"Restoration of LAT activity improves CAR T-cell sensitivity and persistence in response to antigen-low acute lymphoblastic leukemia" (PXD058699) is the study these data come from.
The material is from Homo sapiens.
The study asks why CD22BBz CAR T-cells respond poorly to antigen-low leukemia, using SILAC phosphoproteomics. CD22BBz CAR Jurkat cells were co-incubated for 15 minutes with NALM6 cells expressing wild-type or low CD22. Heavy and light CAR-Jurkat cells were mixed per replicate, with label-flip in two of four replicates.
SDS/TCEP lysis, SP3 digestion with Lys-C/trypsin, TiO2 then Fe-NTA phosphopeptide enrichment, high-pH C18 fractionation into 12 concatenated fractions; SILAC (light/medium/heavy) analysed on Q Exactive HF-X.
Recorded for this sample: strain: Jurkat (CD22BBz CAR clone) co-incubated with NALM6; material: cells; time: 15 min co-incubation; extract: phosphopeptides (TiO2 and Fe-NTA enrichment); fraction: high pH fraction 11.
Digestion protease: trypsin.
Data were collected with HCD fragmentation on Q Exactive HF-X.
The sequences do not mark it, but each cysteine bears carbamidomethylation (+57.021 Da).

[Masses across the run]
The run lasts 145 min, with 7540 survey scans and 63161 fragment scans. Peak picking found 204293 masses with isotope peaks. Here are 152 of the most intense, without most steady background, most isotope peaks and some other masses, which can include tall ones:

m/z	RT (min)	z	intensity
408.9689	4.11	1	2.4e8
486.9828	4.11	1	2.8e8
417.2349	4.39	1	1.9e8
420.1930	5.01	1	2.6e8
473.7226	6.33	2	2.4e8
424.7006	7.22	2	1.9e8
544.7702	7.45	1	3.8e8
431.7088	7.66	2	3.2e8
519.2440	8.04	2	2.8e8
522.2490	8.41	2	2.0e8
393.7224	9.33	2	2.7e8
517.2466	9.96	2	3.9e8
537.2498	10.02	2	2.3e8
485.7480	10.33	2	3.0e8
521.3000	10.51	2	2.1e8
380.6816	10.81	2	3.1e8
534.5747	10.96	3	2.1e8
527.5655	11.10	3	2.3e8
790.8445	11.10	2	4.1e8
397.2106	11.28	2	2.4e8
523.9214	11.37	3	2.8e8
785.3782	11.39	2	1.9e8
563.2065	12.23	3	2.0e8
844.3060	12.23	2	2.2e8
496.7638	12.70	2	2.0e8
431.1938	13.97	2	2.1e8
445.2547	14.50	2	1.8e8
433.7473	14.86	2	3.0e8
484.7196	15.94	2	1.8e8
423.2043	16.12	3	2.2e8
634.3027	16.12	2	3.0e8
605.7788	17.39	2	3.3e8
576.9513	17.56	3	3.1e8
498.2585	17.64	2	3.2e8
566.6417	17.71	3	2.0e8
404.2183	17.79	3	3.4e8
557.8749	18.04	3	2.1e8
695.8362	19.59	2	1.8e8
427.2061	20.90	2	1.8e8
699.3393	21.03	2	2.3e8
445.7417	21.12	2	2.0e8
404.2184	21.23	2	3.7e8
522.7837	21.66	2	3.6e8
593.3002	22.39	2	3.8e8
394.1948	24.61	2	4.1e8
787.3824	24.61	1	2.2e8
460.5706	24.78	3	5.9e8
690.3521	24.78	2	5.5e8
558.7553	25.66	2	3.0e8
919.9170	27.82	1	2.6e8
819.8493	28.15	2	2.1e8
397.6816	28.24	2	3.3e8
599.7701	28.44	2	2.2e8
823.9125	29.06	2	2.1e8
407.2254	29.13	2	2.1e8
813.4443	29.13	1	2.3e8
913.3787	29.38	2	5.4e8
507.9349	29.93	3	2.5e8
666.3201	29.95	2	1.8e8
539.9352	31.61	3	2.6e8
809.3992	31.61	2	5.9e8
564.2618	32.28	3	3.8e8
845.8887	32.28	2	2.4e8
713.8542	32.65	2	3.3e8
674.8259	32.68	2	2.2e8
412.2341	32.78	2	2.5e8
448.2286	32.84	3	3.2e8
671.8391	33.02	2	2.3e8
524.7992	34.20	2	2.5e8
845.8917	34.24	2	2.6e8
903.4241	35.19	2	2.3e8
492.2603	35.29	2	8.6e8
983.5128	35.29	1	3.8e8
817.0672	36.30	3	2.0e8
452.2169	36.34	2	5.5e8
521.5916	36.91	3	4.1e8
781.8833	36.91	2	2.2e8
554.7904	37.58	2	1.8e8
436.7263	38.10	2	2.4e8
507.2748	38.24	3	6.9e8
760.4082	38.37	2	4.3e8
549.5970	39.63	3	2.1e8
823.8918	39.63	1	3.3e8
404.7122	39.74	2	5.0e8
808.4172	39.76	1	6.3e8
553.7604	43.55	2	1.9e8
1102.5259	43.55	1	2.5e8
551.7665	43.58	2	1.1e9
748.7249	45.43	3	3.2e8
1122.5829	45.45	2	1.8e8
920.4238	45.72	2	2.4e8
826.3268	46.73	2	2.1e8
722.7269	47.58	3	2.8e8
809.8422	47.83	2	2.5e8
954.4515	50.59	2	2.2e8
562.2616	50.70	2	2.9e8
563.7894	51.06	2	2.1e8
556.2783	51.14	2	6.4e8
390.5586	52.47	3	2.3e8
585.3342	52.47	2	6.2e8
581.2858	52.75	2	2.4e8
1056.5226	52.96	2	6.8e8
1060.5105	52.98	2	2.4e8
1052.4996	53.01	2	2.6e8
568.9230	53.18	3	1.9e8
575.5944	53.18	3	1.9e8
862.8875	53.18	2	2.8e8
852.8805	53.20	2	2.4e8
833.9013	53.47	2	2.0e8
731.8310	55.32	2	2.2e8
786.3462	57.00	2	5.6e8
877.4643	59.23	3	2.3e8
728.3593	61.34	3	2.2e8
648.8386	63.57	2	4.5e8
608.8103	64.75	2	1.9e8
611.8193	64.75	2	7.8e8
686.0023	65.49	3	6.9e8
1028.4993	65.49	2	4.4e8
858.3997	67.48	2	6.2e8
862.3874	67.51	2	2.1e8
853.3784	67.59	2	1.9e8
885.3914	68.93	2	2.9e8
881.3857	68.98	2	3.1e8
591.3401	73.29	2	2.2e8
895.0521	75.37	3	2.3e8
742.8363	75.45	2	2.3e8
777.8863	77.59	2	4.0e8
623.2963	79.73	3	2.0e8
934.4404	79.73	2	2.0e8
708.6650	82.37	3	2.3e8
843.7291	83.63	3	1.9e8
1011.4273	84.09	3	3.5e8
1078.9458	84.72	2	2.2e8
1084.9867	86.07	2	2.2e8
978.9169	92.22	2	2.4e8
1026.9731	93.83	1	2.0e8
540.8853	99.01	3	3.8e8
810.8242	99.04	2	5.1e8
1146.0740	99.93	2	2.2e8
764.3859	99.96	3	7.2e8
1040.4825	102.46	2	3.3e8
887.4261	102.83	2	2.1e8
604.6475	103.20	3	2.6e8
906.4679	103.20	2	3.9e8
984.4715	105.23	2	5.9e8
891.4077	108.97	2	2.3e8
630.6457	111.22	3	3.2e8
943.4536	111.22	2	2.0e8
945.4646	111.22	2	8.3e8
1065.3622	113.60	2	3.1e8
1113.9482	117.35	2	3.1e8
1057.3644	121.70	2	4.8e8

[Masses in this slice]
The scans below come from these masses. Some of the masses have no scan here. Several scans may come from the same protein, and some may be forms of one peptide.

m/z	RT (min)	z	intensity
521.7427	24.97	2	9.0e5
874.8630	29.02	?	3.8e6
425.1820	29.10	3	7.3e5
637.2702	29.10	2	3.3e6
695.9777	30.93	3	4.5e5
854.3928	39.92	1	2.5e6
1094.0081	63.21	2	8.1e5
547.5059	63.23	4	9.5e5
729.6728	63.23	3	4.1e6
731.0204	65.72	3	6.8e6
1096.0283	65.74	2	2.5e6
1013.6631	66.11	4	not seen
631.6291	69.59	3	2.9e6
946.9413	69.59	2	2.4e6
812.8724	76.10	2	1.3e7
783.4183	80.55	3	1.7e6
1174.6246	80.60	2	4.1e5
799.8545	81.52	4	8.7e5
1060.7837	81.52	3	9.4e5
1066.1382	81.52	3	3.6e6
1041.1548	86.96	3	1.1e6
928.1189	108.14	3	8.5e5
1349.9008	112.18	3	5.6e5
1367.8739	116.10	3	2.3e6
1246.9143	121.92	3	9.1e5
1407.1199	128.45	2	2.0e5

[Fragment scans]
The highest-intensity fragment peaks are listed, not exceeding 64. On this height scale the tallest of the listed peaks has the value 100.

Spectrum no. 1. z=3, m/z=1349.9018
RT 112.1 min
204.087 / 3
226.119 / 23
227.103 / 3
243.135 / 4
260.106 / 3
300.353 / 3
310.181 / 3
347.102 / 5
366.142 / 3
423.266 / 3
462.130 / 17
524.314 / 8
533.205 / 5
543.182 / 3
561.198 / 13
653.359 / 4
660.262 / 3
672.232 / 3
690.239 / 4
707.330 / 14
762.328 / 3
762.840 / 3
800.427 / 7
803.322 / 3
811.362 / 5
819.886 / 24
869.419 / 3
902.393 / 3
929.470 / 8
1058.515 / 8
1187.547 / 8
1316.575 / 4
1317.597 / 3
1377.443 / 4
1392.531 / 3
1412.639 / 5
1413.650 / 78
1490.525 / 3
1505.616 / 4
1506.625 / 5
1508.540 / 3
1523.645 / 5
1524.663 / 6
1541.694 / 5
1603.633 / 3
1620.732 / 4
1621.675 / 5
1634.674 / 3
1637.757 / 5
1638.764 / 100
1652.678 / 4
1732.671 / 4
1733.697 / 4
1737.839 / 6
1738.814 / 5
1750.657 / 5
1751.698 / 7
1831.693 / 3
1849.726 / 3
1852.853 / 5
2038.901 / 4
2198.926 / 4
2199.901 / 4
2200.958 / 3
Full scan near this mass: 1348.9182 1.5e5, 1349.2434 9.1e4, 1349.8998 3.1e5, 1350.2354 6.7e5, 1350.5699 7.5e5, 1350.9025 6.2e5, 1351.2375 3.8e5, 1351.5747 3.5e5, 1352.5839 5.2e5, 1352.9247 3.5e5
Fragment assignments:
  310.181 y2 +ER[Label:13C(6)]
  423.266 y3 +I
  524.314 y4 +T
  653.359 y5 +E
  800.427 y6 +F
  929.470 y7 +E
  1058.515 y8 +E
  1187.547 y9 +E
  1413.650 y11 +PE
  707.330 y11++
  1541.694 y12 +Q
  1638.764 y13 +P
  819.886 y13++
  1737.839 y14 +V
  869.419 y14++
  1852.853 y15 +D
  2038.901 y17 +GE
  2198.926 y18 +C
  1508.540 b12
  1750.657 b14 +LE
  1849.726 b15 +V
  1524.663 y12-NH3
  762.840 y12-NH3++
  1620.732 y13-H2O
  811.362 y13-NH3++
  1377.443 b11-H2O
  1490.525 b12-H2O
  1523.645 b13-H3PO4
  762.328 b13-H3PO4++
  1652.678 b14-H3PO4
  1732.671 b14-H2O
  1831.693 b15-H2O
  226.119 internal PQ
  227.103 internal PE
  243.135 internal LE
  260.106 internal VC
  347.102 internal CGE
  462.130 internal CGED
Candidate: EDEEM[Oxidation]K[Label:2H(4)]TDS[Phospho]DDLLEVCGEDVPQPEEEEFETIER[Label:13C(6)]
Chance of being right: 55%
Alternative assignments: EDEEM[Oxidation]K[Label:2H(4)]T[Phospho]DSDDLLEVCGEDVPQPEEEEFETIER[Label:13C(6)] (45%)
The site of the modification is ambiguous.
Protein: Chromodomain-helicase-DNA-binding protein 1 (CHD1, O14646)

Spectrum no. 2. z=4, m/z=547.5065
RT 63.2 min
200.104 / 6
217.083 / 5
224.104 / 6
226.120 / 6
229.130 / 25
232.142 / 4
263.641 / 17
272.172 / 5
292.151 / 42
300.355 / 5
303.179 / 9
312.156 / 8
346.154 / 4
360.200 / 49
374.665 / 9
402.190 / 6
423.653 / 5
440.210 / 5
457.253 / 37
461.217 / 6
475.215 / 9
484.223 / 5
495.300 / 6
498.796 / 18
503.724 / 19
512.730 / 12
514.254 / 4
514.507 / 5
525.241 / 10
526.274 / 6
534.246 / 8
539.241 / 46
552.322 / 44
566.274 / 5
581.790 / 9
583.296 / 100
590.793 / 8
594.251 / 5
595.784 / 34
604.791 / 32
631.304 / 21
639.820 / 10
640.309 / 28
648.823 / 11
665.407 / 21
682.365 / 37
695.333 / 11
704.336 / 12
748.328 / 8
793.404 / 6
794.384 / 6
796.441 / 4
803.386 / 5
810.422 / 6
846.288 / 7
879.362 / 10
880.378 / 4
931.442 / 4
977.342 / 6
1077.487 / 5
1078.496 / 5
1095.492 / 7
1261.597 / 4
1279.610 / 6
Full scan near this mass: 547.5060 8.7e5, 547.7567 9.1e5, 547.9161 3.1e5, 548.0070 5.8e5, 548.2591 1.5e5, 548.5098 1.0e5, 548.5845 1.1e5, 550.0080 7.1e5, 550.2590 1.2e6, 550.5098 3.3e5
Fragment assignments:
  232.142 y2 +GR
  303.179 y3 +A
  360.200 y4 +G
  457.253 y5 +P
  229.130 y5++
  525.241 y16+++
  217.083 b2 +ES
  484.223 b8++
  512.730 b9++ +G
  1095.492 b10 +A
  604.791 b11++ +L
  1279.610 b12 +A
  640.309 b12++
  704.336 b13++ +Q
  526.274 y6-H3PO4
  263.641 y6-H3PO4++
  583.296 y7-H3PO4
  292.151 y7-H3PO4++
  682.365 y8-H3PO4
  810.422 y9-H3PO4
  312.156 b3-H2O
  475.215 b8-H2O++
  503.724 b9-H2O++
  1077.487 b10-H2O
  539.241 b10-H2O++
  595.784 b11-H2O++
  1261.597 b12-H2O
  631.304 b12-H2O++
  695.333 b13-H2O++
  200.104 internal AQ
  226.120 internal PGA
  1078.496 b10-H2O 13C
Candidate: ESLFHSEHGALAQVGS[Phospho]PGAGR
Chance of being right: 99%
Protein: C2 calcium-dependent domain-containing protein 4C (C2CD4C, Q8TF44)

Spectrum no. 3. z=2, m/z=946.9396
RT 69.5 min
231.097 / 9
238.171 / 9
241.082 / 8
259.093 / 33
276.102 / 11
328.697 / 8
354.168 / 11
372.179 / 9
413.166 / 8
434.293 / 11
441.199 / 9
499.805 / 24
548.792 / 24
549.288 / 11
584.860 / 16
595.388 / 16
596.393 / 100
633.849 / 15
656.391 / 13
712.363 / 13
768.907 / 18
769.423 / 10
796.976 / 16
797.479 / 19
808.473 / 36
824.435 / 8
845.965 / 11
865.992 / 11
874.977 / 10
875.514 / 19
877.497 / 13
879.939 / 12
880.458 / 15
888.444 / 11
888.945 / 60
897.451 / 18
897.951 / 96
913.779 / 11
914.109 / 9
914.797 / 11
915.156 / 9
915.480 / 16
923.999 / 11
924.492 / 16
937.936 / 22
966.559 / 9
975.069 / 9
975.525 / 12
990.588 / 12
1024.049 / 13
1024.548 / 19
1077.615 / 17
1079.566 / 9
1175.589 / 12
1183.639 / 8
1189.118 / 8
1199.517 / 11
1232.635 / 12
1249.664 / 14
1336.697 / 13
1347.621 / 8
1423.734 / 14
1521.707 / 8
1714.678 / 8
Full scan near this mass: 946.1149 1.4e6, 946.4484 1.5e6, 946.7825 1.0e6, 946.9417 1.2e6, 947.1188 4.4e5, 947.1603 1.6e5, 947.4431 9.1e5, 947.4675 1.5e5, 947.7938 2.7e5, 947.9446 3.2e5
Fragment assignments:
  596.393 y4
  808.473 y6 +PD
  1175.589 y9 +SLS[Phospho]
  1521.707 y13
  259.093 b2 +EE
  372.179 b3 +L
  877.497 y7-H3PO4
  990.588 y8-H3PO4
  1077.615 y9-H3PO4
  1249.664 y11-H3PO4
  1336.697 y12-H3PO4
  1423.734 y13-H3PO4
  712.363 y13-H3PO4++
  768.907 y14-H3PO4++
  241.082 b2-H2O
  354.168 b3-H2O
  441.199 b4-H2O
  1199.517 b12-H3PO4
  231.097 a2
  897.951 prec-H3PO4++
  937.936 prec-H2O++
Candidate: EELSSGDSLS[Phospho]PDPWK[Label:2H(4)]R[Label:13C(6)]
Chance of being right: 98%
Protein: Afadin (AFDN, P55196)

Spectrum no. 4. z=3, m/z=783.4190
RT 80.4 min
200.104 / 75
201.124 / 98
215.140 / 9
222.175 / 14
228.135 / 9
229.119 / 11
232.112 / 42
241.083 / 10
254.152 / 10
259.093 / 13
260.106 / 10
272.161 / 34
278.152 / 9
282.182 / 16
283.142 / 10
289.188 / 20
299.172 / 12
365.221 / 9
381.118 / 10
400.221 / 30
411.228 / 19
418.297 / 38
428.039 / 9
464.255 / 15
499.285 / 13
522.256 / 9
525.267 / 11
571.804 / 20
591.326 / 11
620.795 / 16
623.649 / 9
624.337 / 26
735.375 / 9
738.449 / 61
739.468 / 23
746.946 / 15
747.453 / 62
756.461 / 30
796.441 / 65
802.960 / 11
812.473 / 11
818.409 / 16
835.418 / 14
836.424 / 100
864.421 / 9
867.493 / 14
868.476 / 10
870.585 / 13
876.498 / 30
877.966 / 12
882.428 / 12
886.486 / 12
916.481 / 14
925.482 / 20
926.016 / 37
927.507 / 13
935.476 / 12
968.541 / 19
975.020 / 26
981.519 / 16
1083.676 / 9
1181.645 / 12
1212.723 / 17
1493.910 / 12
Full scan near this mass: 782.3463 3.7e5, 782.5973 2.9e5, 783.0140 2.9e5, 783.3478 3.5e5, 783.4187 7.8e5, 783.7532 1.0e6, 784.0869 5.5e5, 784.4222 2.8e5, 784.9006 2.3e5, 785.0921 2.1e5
Fragment assignments:
  222.175 y2 +AK[Label:2H(4)]
  418.297 y4 +PV
  836.424 y8
  968.541 y9 +K[Label:2H(4)]
  1181.645 y11 +NV
  591.326 y11++
  796.441 y15++
  925.482 y17++ +EE
  975.020 y18++ +V
  201.124 b2 +SL
  272.161 b3 +A
  400.221 b4 +Q
  499.285 b5 +V
  738.449 y8-H3PO4
  818.409 y8-H2O
  1083.676 y11-H3PO4
  1212.723 y12-H3PO4
  1493.910 y15-H3PO4
  747.453 y15-H3PO4++
  876.498 y17-H3PO4++
  916.481 y17-H2O++
  926.016 y18-H3PO4++
  254.152 b3-H2O
  200.104 internal AQ
  228.135 internal QV
  229.119 internal VE
  241.083 internal EE-H2O
  259.093 internal EE
  282.182 internal PAI
  299.172 internal AQV
  411.228 internal EPAI
  525.267 internal PAIEN
  624.337 internal PAIENV
Candidate: SLAQVEEPAIENVK[Label:2H(4)]PPGS[Phospho]PVAK[Label:2H(4)]
Chance of being right: 99%
Protein: DNA helicase MCM9 (MCM9, Q9NXL9)

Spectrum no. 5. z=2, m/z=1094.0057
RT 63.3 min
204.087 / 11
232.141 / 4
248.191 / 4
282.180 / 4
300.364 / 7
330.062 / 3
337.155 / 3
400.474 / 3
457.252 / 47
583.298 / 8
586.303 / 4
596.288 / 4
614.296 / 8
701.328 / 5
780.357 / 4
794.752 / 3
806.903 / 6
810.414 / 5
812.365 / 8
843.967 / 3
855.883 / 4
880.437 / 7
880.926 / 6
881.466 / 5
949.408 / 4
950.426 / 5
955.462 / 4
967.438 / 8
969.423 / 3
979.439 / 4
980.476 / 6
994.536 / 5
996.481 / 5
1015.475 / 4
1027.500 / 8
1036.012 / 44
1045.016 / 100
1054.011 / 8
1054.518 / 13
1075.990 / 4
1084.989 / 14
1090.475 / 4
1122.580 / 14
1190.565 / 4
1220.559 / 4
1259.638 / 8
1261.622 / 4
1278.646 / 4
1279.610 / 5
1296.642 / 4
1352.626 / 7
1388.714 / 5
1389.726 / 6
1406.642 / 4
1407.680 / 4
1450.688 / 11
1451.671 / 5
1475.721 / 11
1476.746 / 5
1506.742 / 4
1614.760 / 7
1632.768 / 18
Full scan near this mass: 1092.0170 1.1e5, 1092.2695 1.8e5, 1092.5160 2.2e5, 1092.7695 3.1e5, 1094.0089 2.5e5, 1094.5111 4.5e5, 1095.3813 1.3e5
Same neutral mass as scan 2, at another charge and at about the same time. The peaks in common include that scan's b12, y2 and y5.
Fragment assignments:
  232.141 y2 +GR
  457.252 y5 +PGA
  979.439 y10
  855.883 y17++
  614.296 b5
  701.328 b6 +S
  967.438 b8 +EH
  1279.610 b12
  1407.680 b13 +Q
  1506.742 b14 +V
  583.298 y7-H3PO4
  810.414 y9-H3PO4
  881.466 y10-H3PO4
  994.536 y11-H3PO4
  1388.714 y15-H3PO4
  1475.721 y16-H3PO4
  806.903 y17-H3PO4++
  880.437 y18-H3PO4++
  596.288 b5-H2O
  812.365 b7-H2O
  949.408 b8-H2O
  1190.565 b11-H2O
  1632.768 b16-H3PO4
  969.423 b19-H2O++
  586.303 a5
  1045.016 prec-H3PO4++
  1084.989 prec-H2O++
  1389.726 y15-H3PO4 13C
Candidate: ESLFHSEHGALAQVGS[Phospho]PGAGR
Chance of being right: 99%
Protein: C2 calcium-dependent domain-containing protein 4C (C2CD4C, Q8TF44)

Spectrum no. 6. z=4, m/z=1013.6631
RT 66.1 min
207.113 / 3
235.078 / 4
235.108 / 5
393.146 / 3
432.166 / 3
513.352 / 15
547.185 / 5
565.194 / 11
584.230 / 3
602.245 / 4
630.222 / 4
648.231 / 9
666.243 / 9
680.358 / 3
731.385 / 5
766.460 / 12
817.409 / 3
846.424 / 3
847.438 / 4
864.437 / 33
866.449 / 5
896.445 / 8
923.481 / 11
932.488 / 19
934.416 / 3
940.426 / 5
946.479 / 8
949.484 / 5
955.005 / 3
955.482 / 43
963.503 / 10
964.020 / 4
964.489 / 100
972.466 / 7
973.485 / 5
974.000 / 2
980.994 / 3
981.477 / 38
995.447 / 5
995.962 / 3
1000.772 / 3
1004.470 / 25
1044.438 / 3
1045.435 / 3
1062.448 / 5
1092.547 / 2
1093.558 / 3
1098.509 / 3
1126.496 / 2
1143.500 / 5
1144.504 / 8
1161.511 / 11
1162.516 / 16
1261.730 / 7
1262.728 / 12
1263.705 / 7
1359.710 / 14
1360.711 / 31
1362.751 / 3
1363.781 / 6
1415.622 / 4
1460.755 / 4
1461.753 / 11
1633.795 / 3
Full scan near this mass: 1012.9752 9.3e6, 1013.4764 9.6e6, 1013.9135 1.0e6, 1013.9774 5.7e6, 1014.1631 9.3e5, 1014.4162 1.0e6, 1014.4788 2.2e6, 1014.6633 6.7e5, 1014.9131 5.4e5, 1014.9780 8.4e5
Fragment assignments: nothing assigned
Candidate: no reliable match

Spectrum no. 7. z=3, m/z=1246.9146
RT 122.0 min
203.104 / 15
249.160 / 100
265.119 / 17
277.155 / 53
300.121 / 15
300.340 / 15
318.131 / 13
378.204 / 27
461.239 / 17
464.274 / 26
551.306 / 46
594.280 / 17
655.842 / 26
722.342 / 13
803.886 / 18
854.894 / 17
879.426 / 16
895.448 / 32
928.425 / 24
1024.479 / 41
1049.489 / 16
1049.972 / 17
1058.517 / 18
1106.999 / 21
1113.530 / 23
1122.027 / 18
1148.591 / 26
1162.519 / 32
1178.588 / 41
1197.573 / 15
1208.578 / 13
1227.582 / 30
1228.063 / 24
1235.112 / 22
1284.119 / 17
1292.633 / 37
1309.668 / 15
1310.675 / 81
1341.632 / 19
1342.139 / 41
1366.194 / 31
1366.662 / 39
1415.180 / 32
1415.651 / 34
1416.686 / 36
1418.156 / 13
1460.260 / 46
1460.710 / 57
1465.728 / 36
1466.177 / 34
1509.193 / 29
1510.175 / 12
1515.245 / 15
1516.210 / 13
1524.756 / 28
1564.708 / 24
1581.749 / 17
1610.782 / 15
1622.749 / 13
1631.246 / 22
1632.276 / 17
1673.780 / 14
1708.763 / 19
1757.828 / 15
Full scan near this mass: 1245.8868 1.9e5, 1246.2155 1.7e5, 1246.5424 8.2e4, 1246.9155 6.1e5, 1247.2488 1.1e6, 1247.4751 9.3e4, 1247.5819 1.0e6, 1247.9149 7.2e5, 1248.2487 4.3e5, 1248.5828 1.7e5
Fragment assignments:
  464.274 y3 +PWR[Label:13C(6)]
  551.306 y4 +S
  895.448 y7 +TNE
  1024.479 y8 +E
  1310.675 y11 +PGK[Label:2H(4)]
  655.842 y11++
  1708.763 y15
  854.894 y15++
  928.425 y16++ +F
  1049.489 y18++ +LE
  1106.999 y19++ +D
  1227.582 y21++ +LQ
  1284.119 y22++ +I
  1341.632 y23++ +D
  1415.180 y24++ +F
  1509.193 y26++ +ST
  277.155 b2 +LY
  378.204 b3 +T
  594.280 b5 +TD
  722.342 b6 +Q
  1610.782 y15-H3PO4
  1757.828 y16-H3PO4
  879.426 y16-H3PO4++
  1122.027 y20-H3PO4++
  1162.519 y20-NH3++
  1178.588 y21-H3PO4++
  1235.112 y22-H3PO4++
  1292.633 y23-H3PO4++
  1366.194 y24-H3PO4++
  1416.686 y25-H3PO4++
  1564.708 y27-NH3++
  1581.749 y28-H3PO4++
  1632.276 y29-H3PO4++
  461.239 b4-H2O
  249.160 a2
  203.104 internal TT
  265.119 internal YT
  300.121 internal TTD-H2O
  318.131 internal TTD
  1342.139 y23++ 13C
Candidate: LYTTDQSTFDILQDLEFSSGS[Phospho]PGK[Label:2H(4)]ETNESPWR[Label:13C(6)]
Chance of being right: 70%
Alternative assignments: LYTTDQSTFDILQDLEFSS[Phospho]GSPGK[Label:2H(4)]ETNESPWR[Label:13C(6)] (15%); LYTTDQSTFDILQDLEFS[Phospho]SGSPGK[Label:2H(4)]ETNESPWR[Label:13C(6)] (15%)
The site of the modification is ambiguous.
Protein: Glucocorticoid receptor (NR3C1, P04150)

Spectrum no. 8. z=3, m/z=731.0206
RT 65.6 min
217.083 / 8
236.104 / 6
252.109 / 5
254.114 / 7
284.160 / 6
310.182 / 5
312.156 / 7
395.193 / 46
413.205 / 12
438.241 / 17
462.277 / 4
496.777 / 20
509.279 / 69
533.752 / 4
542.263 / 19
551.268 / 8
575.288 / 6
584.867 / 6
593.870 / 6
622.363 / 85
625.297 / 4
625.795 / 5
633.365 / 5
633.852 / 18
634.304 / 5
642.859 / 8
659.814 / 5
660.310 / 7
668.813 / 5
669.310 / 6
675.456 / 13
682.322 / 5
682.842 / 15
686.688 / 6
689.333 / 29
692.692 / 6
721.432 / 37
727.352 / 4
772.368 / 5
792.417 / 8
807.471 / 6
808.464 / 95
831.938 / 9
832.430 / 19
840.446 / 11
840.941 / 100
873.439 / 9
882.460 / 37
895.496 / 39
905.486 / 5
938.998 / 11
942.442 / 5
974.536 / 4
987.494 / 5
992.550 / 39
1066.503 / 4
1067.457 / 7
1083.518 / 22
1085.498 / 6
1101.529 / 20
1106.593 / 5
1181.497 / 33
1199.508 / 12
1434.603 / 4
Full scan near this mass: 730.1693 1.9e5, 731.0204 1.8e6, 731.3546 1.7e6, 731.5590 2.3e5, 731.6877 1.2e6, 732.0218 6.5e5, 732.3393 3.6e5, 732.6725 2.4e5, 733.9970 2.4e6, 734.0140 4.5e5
Fragment assignments:
  310.182 y2 +ER[Label:13C(6)]
  438.241 y3 +Q
  509.279 y4 +A
  622.363 y5 +L
  721.432 y6 +V
  808.464 y7 +S
  895.496 y8 +S
  992.550 y9 +P
  496.777 y9++
  1106.593 y10 +N
  682.842 y12++ +EE
  792.417 y14++ +GR[Label:13C(6)]
  840.941 y15++ +P
  217.083 b2 +ES
  1199.508 b10
  974.536 y9-H2O
  831.938 y15-H2O++
  832.430 y15-NH3++
  882.460 y16-H3PO4++
  938.998 y17-H3PO4++
  312.156 b3-H2O
  413.205 b4-H3PO4
  987.494 b9-H3PO4
  1067.457 b9-H2O
  1101.529 b10-H3PO4
  1181.497 b10-H2O
  551.268 b10-H3PO4++
  575.288 internal PGR[Label:13C(6)]EE
  689.333 internal PGR[Label:13C(6)]EEN
Candidate: ESLT[Phospho]PGR[Label:13C(6)]EENPSSVLAQER[Label:13C(6)]
Chance of being right: 99%
Protein: Glucocorticoid receptor (NR3C1, P04150)

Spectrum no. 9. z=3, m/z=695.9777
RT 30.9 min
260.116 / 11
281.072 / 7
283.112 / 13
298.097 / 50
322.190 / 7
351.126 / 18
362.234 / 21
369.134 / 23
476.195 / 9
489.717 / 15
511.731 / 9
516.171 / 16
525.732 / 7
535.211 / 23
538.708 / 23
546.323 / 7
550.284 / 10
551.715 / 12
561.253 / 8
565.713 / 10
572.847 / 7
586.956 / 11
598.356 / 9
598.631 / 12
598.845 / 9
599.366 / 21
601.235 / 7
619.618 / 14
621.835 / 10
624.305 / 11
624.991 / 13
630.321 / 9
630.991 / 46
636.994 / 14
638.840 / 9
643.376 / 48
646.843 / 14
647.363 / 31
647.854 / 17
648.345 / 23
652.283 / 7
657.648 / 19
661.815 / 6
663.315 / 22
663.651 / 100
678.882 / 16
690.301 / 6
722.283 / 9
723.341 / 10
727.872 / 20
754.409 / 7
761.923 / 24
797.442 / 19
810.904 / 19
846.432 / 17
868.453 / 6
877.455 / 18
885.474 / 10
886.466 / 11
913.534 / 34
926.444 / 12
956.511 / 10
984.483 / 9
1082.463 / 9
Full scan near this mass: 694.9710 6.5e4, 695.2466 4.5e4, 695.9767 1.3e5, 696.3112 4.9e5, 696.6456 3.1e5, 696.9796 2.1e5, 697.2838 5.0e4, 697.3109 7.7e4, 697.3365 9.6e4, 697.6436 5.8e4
Fragment assignments:
  362.234 y4
  546.323 y6 +PS
  643.376 y7 +P
  322.190 y7++
  885.474 y9 +NQ
  956.511 y10 +A
  516.171 b8++
  565.713 b9++ +V
  601.235 b10++ +A
  722.283 b12++ +NQ
  754.409 y8-NH3
  868.453 y9-NH3
  663.315 prec-H3PO4+++
  690.301 prec-NH3+++
Candidate: ADHR[Label:13C(6)]S[Phospho]S[Phospho]PNVANQPPSPGGK[Label:2H(4)]
Chance of being right: 80%
Alternative assignments: none of these (20%)
Protein: Afadin (AFDN, P55196), if the peptide is right

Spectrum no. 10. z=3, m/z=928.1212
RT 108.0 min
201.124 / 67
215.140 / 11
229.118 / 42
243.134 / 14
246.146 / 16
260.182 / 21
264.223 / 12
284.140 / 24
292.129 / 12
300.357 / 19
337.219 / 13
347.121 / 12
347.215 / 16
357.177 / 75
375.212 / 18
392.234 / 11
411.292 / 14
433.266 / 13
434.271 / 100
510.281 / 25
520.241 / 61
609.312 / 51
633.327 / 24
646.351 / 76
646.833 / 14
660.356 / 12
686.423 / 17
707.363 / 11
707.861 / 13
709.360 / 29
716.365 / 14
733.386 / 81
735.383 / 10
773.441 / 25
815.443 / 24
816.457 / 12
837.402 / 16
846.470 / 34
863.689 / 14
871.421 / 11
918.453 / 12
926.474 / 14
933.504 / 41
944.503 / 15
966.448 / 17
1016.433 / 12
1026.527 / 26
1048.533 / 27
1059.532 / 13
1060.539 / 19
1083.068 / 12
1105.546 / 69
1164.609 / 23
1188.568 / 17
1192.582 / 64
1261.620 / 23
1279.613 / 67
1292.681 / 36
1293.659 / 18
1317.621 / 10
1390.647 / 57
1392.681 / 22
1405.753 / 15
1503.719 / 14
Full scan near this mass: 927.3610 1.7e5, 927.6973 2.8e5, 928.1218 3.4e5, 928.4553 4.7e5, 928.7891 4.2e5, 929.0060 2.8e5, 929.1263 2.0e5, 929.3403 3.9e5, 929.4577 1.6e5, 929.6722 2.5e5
Fragment assignments:
  337.219 y2 +WK[Label:2H(4)]
  434.271 y3 +P
  646.351 y5 +PD
  733.386 y6 +S
  846.470 y7 +L
  933.504 y8 +S
  1048.533 y9 +D
  1105.546 y10 +G
  1192.582 y11 +S
  1279.613 y12 +S
  1392.681 y13 +L
  229.118 b2 +DL
  357.177 b3 +Q
  520.241 b4 +Y
  633.327 b5 +I
  1261.620 b10
  1390.647 b11 +E
  1503.719 b12 +L
  926.474 y17-H3PO4++
  966.448 y17-H2O++
  1026.527 y19-H3PO4++
  1083.068 y20-H3PO4++
  1164.609 y21-H3PO4++
  716.365 b6-H2O
  815.443 b7-H2O
  1292.681 b11-H3PO4
  646.833 b11-H3PO4++
  1405.753 b12-H3PO4
  201.124 a2
  215.140 internal IT
  243.134 internal EL
  284.140 internal PW
  292.129 internal QY
  347.121 internal SSGD
Candidate: DLQYITVS[Phospho]K[Label:2H(4)]EELSSGDSLSPDPWK[Label:2H(4)]
Chance of being right: 85%
Alternative assignments: DLQYIT[Phospho]VSK[Label:2H(4)]EELSSGDSLSPDPWK[Label:2H(4)] (15%)
The site of the modification is ambiguous.
Protein: Afadin (AFDN, P55196)

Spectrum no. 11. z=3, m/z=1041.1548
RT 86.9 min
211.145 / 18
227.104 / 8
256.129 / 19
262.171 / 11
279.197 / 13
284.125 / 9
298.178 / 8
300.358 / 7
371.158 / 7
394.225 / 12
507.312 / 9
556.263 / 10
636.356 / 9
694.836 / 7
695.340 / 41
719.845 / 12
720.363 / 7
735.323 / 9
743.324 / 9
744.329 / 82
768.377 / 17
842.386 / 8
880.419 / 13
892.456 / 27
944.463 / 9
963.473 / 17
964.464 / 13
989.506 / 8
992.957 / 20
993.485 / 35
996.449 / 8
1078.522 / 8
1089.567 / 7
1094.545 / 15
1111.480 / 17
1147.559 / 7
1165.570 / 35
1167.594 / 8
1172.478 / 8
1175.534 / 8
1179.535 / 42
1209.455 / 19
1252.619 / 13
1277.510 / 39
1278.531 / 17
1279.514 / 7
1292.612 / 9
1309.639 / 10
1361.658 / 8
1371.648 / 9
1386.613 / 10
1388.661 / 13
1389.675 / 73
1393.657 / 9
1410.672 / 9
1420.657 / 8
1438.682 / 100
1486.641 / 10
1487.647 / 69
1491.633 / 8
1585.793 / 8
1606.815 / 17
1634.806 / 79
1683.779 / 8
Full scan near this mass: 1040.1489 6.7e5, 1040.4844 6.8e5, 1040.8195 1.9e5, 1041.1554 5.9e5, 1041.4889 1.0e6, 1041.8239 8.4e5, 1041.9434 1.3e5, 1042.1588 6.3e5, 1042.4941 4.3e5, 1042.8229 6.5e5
Fragment assignments:
  279.197 y2 +QK[Label:2H(4)]
  394.225 y3 +D
  507.312 y4 +L
  636.356 y5 +E
  1277.510 y10
  1487.647 y12 +PI
  744.329 y12++
  1683.779 y14 +PV
  842.386 y14++
  880.419 b9
  993.485 b10 +I
  1094.545 b11 +T
  1165.570 b12 +A
  1252.619 b13 +S
  1309.639 b14 +G
  1438.682 b15 +E
  719.845 b15++
  768.377 b16++ +P
  1634.806 b17 +V
  262.171 y2-NH3
  963.473 y8-H3PO4
  1172.478 y9-H2O
  1179.535 y10-H3PO4
  1292.612 y11-H3PO4
  1389.675 y12-H3PO4
  695.340 y12-H3PO4++
  735.323 y12-H2O++
  1585.793 y14-H3PO4
  256.129 b3-H2O
  1147.559 b12-H2O
  1420.657 b15-H2O
  1606.815 a17
  211.145 internal PI
  227.104 internal EP
  284.125 internal DAP
  298.178 internal PIS
  371.158 internal SDAP
  556.263 internal PISEE
Candidate: SSVSDAPVHITASGEPVPISEES[Phospho]EELDQK[Label:2H(4)]
Chance of being right: 98%
Protein: Chromodomain-helicase-DNA-binding protein 1 (CHD1, O14646)

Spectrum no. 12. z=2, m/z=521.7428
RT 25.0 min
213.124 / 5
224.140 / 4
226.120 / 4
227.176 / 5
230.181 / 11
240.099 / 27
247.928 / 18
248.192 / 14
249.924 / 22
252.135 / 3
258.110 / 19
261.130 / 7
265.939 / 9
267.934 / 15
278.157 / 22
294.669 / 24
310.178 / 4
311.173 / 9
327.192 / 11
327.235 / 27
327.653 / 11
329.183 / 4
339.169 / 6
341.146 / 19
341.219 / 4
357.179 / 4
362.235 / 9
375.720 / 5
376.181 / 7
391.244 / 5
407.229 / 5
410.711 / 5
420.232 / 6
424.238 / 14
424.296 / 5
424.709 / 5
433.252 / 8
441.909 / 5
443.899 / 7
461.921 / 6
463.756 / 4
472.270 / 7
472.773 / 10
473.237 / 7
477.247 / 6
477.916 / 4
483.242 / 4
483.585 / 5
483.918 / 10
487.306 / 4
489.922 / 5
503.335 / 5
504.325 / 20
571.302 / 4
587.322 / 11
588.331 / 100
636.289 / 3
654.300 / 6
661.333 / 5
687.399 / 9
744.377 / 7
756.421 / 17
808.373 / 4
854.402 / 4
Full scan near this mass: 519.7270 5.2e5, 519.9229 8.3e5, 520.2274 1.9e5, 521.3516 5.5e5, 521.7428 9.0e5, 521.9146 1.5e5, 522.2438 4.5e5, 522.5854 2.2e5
Fragment assignments:
  248.192 y2 +PK[Label:2H(4)]
  362.235 y3 +N
  588.331 y5 +PE
  294.669 y5++
  687.399 y6 +V
  854.402 y7 +S[Phospho]
  230.181 y2-H2O
  571.302 y5-NH3
  756.421 y7-H3PO4
  258.110 b3-H3PO4
  357.179 b4-H3PO4
  341.146 internal PEN
Candidate: STS[Phospho]VPENPK[Label:2H(4)]
Chance of being right: 90%
Alternative assignments: S[Phospho]TSVPENPK[Label:2H(4)] (5%)
The site of the modification is ambiguous.
Protein: Glucocorticoid receptor (NR3C1, P04150)

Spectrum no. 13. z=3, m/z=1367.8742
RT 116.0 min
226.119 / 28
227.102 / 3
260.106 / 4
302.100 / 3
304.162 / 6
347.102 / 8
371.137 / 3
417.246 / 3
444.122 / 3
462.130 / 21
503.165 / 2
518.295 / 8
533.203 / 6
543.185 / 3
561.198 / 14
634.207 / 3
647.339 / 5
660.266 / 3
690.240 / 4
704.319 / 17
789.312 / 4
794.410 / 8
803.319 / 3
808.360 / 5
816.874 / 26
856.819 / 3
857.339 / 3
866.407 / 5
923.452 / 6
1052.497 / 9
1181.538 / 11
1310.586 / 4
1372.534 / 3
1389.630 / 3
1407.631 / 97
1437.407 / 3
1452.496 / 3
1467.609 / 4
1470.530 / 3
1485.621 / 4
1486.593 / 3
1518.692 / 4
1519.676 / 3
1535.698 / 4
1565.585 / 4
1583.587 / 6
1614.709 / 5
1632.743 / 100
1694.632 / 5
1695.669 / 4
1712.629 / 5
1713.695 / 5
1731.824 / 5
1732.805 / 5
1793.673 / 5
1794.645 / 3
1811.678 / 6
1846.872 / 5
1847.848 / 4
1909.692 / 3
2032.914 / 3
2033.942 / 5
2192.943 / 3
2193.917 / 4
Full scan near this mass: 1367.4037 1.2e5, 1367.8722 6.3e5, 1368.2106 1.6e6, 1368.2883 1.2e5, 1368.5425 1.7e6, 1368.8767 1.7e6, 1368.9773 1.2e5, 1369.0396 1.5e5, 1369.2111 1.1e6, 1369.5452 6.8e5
Fragment assignments:
  304.162 y2 +ER
  417.246 y3 +I
  518.295 y4 +T
  647.339 y5 +E
  794.410 y6 +F
  923.452 y7 +E
  1052.497 y8 +E
  1181.538 y9 +E
  1310.586 y10 +E
  1407.631 y11 +P
  704.319 y11++
  1535.698 y12 +Q
  1632.743 y13 +P
  816.874 y13++
  1731.824 y14 +V
  866.407 y14++
  1846.872 y15 +D
  2032.914 y17 +GE
  2192.943 y18 +C
  503.165 b4
  634.207 b5 +M
  1909.692 b15
  1389.630 y11-H2O
  1518.692 y12-NH3
  808.360 y13-NH3++
  1437.407 b11-H2O
  1583.587 b13-H3PO4
  1712.629 b14-H3PO4
  856.819 b14-H3PO4++
  1811.678 b15-H3PO4
  226.119 internal PQ
  227.102 internal PE
  260.106 internal VC
  302.100 internal GED
  347.102 internal CGE
  462.130 internal CGED
Candidate: EDEEMKT[Phospho]DS[Phospho]DDLLEVCGEDVPQPEEEEFETIER
Chance of being right: 99%
Protein: Chromodomain-helicase-DNA-binding protein 1 (CHD1, O14646)

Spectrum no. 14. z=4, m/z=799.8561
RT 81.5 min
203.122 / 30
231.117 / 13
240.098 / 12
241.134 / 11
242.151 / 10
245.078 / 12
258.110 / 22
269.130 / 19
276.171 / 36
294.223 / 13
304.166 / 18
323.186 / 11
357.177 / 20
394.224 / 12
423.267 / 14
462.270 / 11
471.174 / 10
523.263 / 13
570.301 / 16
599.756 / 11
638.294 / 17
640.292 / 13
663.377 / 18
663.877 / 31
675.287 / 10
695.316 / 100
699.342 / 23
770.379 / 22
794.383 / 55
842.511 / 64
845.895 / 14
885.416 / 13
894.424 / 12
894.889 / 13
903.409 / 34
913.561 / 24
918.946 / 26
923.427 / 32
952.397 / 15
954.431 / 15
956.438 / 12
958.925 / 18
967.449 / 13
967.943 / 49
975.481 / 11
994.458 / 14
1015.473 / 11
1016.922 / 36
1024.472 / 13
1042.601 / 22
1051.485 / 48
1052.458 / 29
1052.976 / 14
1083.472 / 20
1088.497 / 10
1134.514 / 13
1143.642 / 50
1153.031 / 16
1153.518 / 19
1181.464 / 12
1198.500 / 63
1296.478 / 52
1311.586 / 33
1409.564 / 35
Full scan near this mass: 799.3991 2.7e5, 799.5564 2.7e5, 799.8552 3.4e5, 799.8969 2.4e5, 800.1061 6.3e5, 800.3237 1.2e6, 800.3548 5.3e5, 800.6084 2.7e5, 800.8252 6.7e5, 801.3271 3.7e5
Fragment assignments:
  323.186 y3 +GDK[Label:2H(4)]
  394.224 y4 +A
  523.263 y5 +E
  638.294 y6 +D
  695.316 y7 +G
  794.383 y8 +V
  923.427 y9 +E
  994.458 y10 +A
  1051.485 y11 +G
  894.889 b15++
  952.397 b16++ +D
  1016.922 b17++ +E
  845.895 b15-H3PO4++
  903.409 b16-H3PO4++
  1024.472 b18-H3PO4++
  1052.976 b19-H3PO4++
  1088.497 b20-H3PO4++
  1153.031 b21-H3PO4++
  240.098 internal GAE-H2O
  242.151 internal LGA
  258.110 internal GAE
  357.177 internal GAEV
  471.174 internal PEDE
Candidate: SS[Phospho]ASELR[Label:13C(6)]R[Label:13C(6)]DSLTS[Phospho]PEDELGAEVGDEAGDK[Label:2H(4)]
Chance of being right: 15%
Alternative assignments: S[Phospho]SASELR[Label:13C(6)]R[Label:13C(6)]DSLTS[Phospho]PEDELGAEVGDEAGDK[Label:2H(4)] (15%); SSAS[Phospho]ELR[Label:13C(6)]R[Label:13C(6)]DSLTS[Phospho]PEDELGAEVGDEAGDK[Label:2H(4)] (10%); SSASELR[Label:13C(6)]R[Label:13C(6)]DS[Phospho]LTS[Phospho]PEDELGAEVGDEAGDK[Label:2H(4)] (5%); none of these (55%)
The site of the modification is ambiguous.
Protein: Protein FAM171A2 (FAM171A2, A8MVW0), if the peptide is right

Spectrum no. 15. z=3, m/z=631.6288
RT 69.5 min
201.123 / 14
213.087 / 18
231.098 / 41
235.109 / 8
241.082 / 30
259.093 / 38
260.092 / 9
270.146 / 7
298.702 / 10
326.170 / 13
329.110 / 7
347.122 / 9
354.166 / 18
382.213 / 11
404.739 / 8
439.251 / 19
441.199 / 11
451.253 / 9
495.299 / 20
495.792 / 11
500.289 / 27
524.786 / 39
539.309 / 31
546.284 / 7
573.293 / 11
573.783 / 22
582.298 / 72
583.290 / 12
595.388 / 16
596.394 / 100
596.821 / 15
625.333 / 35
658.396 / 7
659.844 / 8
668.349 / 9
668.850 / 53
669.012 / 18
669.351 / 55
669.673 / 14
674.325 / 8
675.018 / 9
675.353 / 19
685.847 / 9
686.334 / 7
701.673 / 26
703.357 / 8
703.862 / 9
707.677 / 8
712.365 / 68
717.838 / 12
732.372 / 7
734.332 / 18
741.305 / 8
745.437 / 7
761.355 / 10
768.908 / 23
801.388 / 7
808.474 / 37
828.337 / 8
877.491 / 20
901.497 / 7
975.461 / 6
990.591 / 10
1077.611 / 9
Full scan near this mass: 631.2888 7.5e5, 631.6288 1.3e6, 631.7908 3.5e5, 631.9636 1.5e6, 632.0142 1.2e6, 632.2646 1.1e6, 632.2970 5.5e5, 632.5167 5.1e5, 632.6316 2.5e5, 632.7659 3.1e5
Same neutral mass as scan 3, in a different charge state and at about the same time. The peaks in common include that scan's b2, y4 and y6.
Fragment assignments:
  596.394 y4
  298.702 y4++
  808.474 y6 +PD
  404.739 y6++
  975.461 y7 +S[Phospho]
  674.325 y11++
  717.838 y12++ +S
  761.355 y13++ +S
  259.093 b2 +EE
  877.491 y7-H3PO4
  439.251 y7-H3PO4++
  990.591 y8-H3PO4
  495.792 y8-H3PO4++
  1077.611 y9-H3PO4
  539.309 y9-H3PO4++
  596.821 y10-H3PO4++
  625.333 y11-H3PO4++
  668.850 y12-H3PO4++
  712.365 y13-H3PO4++
  768.908 y14-H3PO4++
  241.082 b2-H2O
  354.166 b3-H2O
  441.199 b4-H2O
  231.098 a2
  201.123 internal LS
  213.087 internal PD
  347.122 internal SSGD
  669.351 y12-H3PO4++ 13C
Candidate: EELSSGDSLS[Phospho]PDPWK[Label:2H(4)]R[Label:13C(6)]
Chance of being right: 99%
Protein: Afadin (AFDN, P55196)

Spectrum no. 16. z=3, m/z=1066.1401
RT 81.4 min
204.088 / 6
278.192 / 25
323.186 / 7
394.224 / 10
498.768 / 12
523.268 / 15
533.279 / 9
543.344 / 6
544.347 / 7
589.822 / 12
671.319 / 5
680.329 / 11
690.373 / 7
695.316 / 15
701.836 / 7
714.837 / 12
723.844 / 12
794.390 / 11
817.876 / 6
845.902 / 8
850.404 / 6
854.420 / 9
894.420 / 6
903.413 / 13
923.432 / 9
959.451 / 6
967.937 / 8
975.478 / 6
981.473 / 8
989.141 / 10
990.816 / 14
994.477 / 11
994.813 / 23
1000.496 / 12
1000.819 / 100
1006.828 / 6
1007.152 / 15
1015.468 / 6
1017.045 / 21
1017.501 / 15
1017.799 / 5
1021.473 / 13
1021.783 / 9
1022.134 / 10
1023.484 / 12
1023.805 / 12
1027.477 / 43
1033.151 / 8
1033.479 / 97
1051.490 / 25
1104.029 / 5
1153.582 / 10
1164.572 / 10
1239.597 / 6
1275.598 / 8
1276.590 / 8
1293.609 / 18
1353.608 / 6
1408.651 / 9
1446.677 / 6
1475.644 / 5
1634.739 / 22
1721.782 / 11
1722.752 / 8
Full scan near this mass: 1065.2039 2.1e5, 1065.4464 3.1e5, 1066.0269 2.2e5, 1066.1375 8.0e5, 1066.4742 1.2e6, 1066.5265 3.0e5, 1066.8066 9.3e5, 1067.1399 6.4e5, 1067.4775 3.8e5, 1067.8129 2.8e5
Fragment assignments:
  323.186 y3 +GDK[Label:2H(4)]
  394.224 y4 +A
  523.268 y5 +E
  695.316 y7 +GD
  794.390 y8 +V
  923.432 y9 +E
  994.477 y10 +A
  1051.490 y11 +G
  1164.572 y12 +L
  1293.609 y13 +E
  1408.651 y14 +D
  1634.739 y16 +PE
  817.876 y16++
  1275.598 y13-H2O
  959.451 y19-H3PO4++
  498.768 b9-H3PO4++
  1276.590 b11-H2O
  845.902 b15-H3PO4++
  903.413 b16-H3PO4++
  967.937 b17-H3PO4++
  1033.479 prec-H3PO4+++
Candidate: S[Phospho]SASELR[Label:13C(6)]R[Label:13C(6)]DSLTS[Phospho]PEDELGAEVGDEAGDK[Label:2H(4)]
Chance of being right: 45%
Alternative assignments: S[Phospho]SASELR[Label:13C(6)]R[Label:13C(6)]DS[Phospho]LTSPEDELGAEVGDEAGDK[Label:2H(4)] (15%); S[Phospho]SASELR[Label:13C(6)]R[Label:13C(6)]DSLT[Phospho]SPEDELGAEVGDEAGDK[Label:2H(4)] (15%); SS[Phospho]ASELR[Label:13C(6)]R[Label:13C(6)]DSLTS[Phospho]PEDELGAEVGDEAGDK[Label:2H(4)] (5%); none of these (20%)
The site of the modification is ambiguous.
Protein: Protein FAM171A2 (FAM171A2, A8MVW0), if the peptide is right

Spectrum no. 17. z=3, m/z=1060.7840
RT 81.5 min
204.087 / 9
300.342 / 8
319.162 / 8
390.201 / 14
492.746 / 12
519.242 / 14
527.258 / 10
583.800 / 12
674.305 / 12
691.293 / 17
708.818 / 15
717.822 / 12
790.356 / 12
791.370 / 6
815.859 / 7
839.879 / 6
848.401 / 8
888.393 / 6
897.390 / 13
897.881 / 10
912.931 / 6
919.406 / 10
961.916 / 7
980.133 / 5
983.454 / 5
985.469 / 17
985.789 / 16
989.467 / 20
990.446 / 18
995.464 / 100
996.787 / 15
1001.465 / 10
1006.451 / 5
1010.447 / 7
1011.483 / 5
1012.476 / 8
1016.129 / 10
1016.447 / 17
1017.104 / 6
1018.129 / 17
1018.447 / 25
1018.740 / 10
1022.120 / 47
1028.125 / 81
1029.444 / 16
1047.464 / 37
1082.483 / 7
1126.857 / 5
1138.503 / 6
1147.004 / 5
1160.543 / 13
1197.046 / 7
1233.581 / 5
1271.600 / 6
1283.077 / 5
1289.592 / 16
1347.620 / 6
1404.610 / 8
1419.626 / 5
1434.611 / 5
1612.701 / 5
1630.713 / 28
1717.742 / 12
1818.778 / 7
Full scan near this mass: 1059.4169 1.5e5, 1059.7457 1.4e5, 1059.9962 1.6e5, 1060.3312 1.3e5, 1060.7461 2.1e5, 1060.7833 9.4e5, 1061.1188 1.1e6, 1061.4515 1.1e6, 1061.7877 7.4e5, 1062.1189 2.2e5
Fragment assignments:
  319.162 y3 +GDK
  390.201 y4 +A
  519.242 y5 +E
  691.293 y7 +GD
  790.356 y8 +V
  919.406 y9 +E
  990.446 y10 +A
  1047.464 y11 +G
  1160.543 y12 +L
  1289.592 y13 +E
  1404.610 y14 +D
  1630.713 y16 +PE
  815.859 y16++
  1082.483 b9
  1029.444 y11-H2O
  1612.701 y16-H2O
  1419.626 y26-NH3++
  492.746 b9-H3PO4++
  839.879 b15-H3PO4++
  897.390 b16-H3PO4++
  961.916 b17-H3PO4++
  1018.447 b18-H3PO4++
  1147.004 b21-H3PO4++
  1028.125 prec-H3PO4+++
Candidate: S[Phospho]SASELRRDSLTS[Phospho]PEDELGAEVGDEAGDK
Chance of being right: 35%
Alternative assignments: SS[Phospho]ASELRRDSLTS[Phospho]PEDELGAEVGDEAGDK (10%); S[Phospho]SASELRRDS[Phospho]LTSPEDELGAEVGDEAGDK (5%); SSAS[Phospho]ELRRDSLTS[Phospho]PEDELGAEVGDEAGDK (5%); none of these (45%)
The site of the modification is ambiguous.
Protein: Protein FAM171A2 (FAM171A2, A8MVW0), if the peptide is right

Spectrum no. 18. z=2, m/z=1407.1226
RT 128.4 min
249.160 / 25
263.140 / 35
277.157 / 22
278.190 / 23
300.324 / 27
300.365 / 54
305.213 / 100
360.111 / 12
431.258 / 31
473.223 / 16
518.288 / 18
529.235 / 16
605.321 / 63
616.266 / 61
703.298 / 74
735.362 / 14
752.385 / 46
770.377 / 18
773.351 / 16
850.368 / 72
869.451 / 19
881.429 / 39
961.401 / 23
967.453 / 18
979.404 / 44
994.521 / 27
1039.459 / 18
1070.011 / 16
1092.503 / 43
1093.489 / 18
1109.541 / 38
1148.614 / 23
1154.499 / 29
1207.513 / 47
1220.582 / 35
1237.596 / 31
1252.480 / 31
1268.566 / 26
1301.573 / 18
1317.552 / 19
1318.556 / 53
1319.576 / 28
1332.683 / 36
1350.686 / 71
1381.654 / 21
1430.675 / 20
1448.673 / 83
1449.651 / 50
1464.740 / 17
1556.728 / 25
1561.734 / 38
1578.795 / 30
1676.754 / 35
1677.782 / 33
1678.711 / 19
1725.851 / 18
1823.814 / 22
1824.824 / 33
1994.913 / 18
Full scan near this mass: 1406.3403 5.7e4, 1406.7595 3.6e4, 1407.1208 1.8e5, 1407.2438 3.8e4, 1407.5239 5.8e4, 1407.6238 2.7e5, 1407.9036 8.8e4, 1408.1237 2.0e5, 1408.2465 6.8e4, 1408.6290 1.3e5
Fragment assignments:
  305.213 y3 +PGK[Label:2H(4)]
  529.235 y5 +GS[Phospho]
  616.266 y6 +S
  703.298 y7 +S
  850.368 y8 +F
  979.404 y9 +E
  1092.503 y10 +L
  1207.513 y11 +D
  1448.673 y13 +LQ
  1561.734 y14 +I
  1676.754 y15 +D
  1823.814 y16 +F
  277.157 b2 +LY
  1252.480 b10
  431.258 y5-H3PO4
  518.288 y6-H3PO4
  605.321 y7-H3PO4
  752.385 y8-H3PO4
  881.429 y9-H3PO4
  961.401 y9-H2O
  994.521 y10-H3PO4
  1109.541 y11-H3PO4
  1237.596 y12-H3PO4
  1317.552 y12-H2O
  1318.556 y12-NH3
  1350.686 y13-H3PO4
  1430.675 y13-H2O
  1578.795 y15-H3PO4
  1725.851 y16-H3PO4
  1301.573 y23-H3PO4++
  1039.459 b9-H3PO4
  1154.499 b10-H3PO4
  249.160 a2
  1824.824 y16 13C
Candidate: LYTTDQS[Phospho]TFDILQDLEFSSGS[Phospho]PGK[Label:2H(4)]
Chance of being right: 35%
Alternative assignments: LYTT[Phospho]DQSTFDILQDLEFSSGS[Phospho]PGK[Label:2H(4)] (20%); LYT[Phospho]TDQSTFDILQDLEFSSGS[Phospho]PGK[Label:2H(4)] (20%); LYTTDQST[Phospho]FDILQDLEFSSGS[Phospho]PGK[Label:2H(4)] (10%)
The site of the modification is ambiguous.
Protein: Glucocorticoid receptor (NR3C1, P04150)

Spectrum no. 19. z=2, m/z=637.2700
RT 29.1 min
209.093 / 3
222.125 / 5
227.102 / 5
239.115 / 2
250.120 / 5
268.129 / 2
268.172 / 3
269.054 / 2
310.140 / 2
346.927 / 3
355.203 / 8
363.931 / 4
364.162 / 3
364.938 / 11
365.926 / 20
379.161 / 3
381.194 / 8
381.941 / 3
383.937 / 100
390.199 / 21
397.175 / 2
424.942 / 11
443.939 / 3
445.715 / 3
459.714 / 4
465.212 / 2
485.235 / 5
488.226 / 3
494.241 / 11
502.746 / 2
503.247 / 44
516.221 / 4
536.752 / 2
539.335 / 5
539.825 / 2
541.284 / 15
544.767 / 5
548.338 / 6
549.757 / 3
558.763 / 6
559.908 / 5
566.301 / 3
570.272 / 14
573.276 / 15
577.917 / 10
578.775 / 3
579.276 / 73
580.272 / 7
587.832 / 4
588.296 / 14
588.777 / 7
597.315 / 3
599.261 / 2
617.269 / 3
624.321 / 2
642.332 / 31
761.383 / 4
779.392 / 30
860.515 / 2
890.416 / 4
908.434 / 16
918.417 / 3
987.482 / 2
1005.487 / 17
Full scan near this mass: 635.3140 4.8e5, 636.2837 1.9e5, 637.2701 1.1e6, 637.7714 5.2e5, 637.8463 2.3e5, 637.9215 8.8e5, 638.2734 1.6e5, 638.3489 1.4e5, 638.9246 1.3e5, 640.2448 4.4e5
Fragment assignments:
  268.172 y2 +SR[Label:13C(6)]
  355.203 y3 +S
  541.284 y4 +W
  642.332 y5 +T
  779.392 y6 +H
  390.199 y6++
  908.434 y7 +E
  1005.487 y8 +P
  503.247 y8++
  269.054 b2 +ST[Phospho]
  624.321 y5-H2O
  761.383 y6-H2O
  381.194 y6-H2O++
  890.416 y7-H2O
  445.715 y7-H2O++
  987.482 y8-H2O
  494.241 y8-H2O++
  544.767 y9-H3PO4++
  268.129 b3-H3PO4
  397.175 b4-H3PO4
  364.162 internal PEH
  465.212 internal PEHT
Candidate: ST[Phospho]PEHTWSSR[Label:13C(6)]
Chance of being right: 90%
Alternative assignments: S[Phospho]TPEHTWSSR[Label:13C(6)] (5%)
The site of the modification is ambiguous.
Protein: Chromodomain-helicase-DNA-binding protein 1 (CHD1, O14646)

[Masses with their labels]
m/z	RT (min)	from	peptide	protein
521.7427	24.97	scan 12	STS[Phospho]VPENPK[Label:2H(4)] (site uncertain)	NR3C1
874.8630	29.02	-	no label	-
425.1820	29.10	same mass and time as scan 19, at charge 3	ST[Phospho]PEHTWSSR[Label:13C(6)] (site uncertain)	CHD1
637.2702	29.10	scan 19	ST[Phospho]PEHTWSSR[Label:13C(6)] (site uncertain)	CHD1
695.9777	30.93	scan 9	ADHR[Label:13C(6)]S[Phospho]S[Phospho]PNVANQPPSPGGK[Label:2H(4)] (uncertain)	AFDN, if the peptide is right
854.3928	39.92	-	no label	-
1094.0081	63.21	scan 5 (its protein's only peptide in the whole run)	ESLFHSEHGALAQVGS[Phospho]PGAGR	C2CD4C (rests on one peptide)
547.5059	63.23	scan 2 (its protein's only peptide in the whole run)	ESLFHSEHGALAQVGS[Phospho]PGAGR	C2CD4C (rests on one peptide)
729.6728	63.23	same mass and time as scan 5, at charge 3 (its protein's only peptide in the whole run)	ESLFHSEHGALAQVGS[Phospho]PGAGR	C2CD4C (rests on one peptide)
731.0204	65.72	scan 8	ESLT[Phospho]PGR[Label:13C(6)]EENPSSVLAQER[Label:13C(6)]	NR3C1
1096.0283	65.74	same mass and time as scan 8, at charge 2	ESLT[Phospho]PGR[Label:13C(6)]EENPSSVLAQER[Label:13C(6)]	NR3C1
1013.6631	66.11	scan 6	no label	-
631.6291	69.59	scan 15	EELSSGDSLS[Phospho]PDPWK[Label:2H(4)]R[Label:13C(6)]	AFDN
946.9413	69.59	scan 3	EELSSGDSLS[Phospho]PDPWK[Label:2H(4)]R[Label:13C(6)]	AFDN
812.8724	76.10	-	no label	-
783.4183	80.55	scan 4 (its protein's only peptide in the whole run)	SLAQVEEPAIENVK[Label:2H(4)]PPGS[Phospho]PVAK[Label:2H(4)]	MCM9 (rests on one peptide)
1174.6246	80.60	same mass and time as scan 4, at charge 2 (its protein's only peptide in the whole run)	SLAQVEEPAIENVK[Label:2H(4)]PPGS[Phospho]PVAK[Label:2H(4)]	MCM9 (rests on one peptide)
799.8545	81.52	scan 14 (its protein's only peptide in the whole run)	SS[Phospho]ASELR[Label:13C(6)]R[Label:13C(6)]DSLTS[Phospho]PEDELGAEVGDEAGDK[Label:2H(4)] (only a guess)	FAM171A2, if the peptide is right (rests on one peptide)
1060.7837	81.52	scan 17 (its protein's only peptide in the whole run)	S[Phospho]SASELRRDSLTS[Phospho]PEDELGAEVGDEAGDK (only a guess)	FAM171A2, if the peptide is right (rests on one peptide)
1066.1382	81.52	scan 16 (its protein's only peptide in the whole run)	S[Phospho]SASELR[Label:13C(6)]R[Label:13C(6)]DSLTS[Phospho]PEDELGAEVGDEAGDK[Label:2H(4)] (only a guess)	FAM171A2, if the peptide is right (rests on one peptide)
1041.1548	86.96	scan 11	SSVSDAPVHITASGEPVPISEES[Phospho]EELDQK[Label:2H(4)]	CHD1
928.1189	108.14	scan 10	DLQYITVS[Phospho]K[Label:2H(4)]EELSSGDSLSPDPWK[Label:2H(4)] (site uncertain)	AFDN
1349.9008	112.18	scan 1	EDEEM[Oxidation]K[Label:2H(4)]TDS[Phospho]DDLLEVCGEDVPQPEEEEFETIER[Label:13C(6)] (site uncertain)	CHD1
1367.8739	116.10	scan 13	EDEEMKT[Phospho]DS[Phospho]DDLLEVCGEDVPQPEEEEFETIER	CHD1
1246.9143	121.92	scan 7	LYTTDQSTFDILQDLEFSSGS[Phospho]PGK[Label:2H(4)]ETNESPWR[Label:13C(6)] (site uncertain)	NR3C1
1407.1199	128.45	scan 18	LYTTDQS[Phospho]TFDILQDLEFSSGS[Phospho]PGK[Label:2H(4)] (site uncertain)	NR3C1

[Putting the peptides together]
- Scans 1, 11, 13 and 19: 3 peptides of Chromodomain-helicase-DNA-binding protein 1 (CHD1, O14646). These scans cover residues 244-276, 1384-1412 and 1699-1708 of its 1710 residues.
- Scans 3, 10 and 15: 2 peptides of Afadin (AFDN, P55196). These scans cover residues 1494-1518 of its 1824 residues. Scan 9 may belong here too.
- Scans 7, 8, 12 and 18: 4 peptides of Glucocorticoid receptor (NR3C1, P04150). These scans cover residues 5-23, 132-140 and 183-214 of its 777 residues.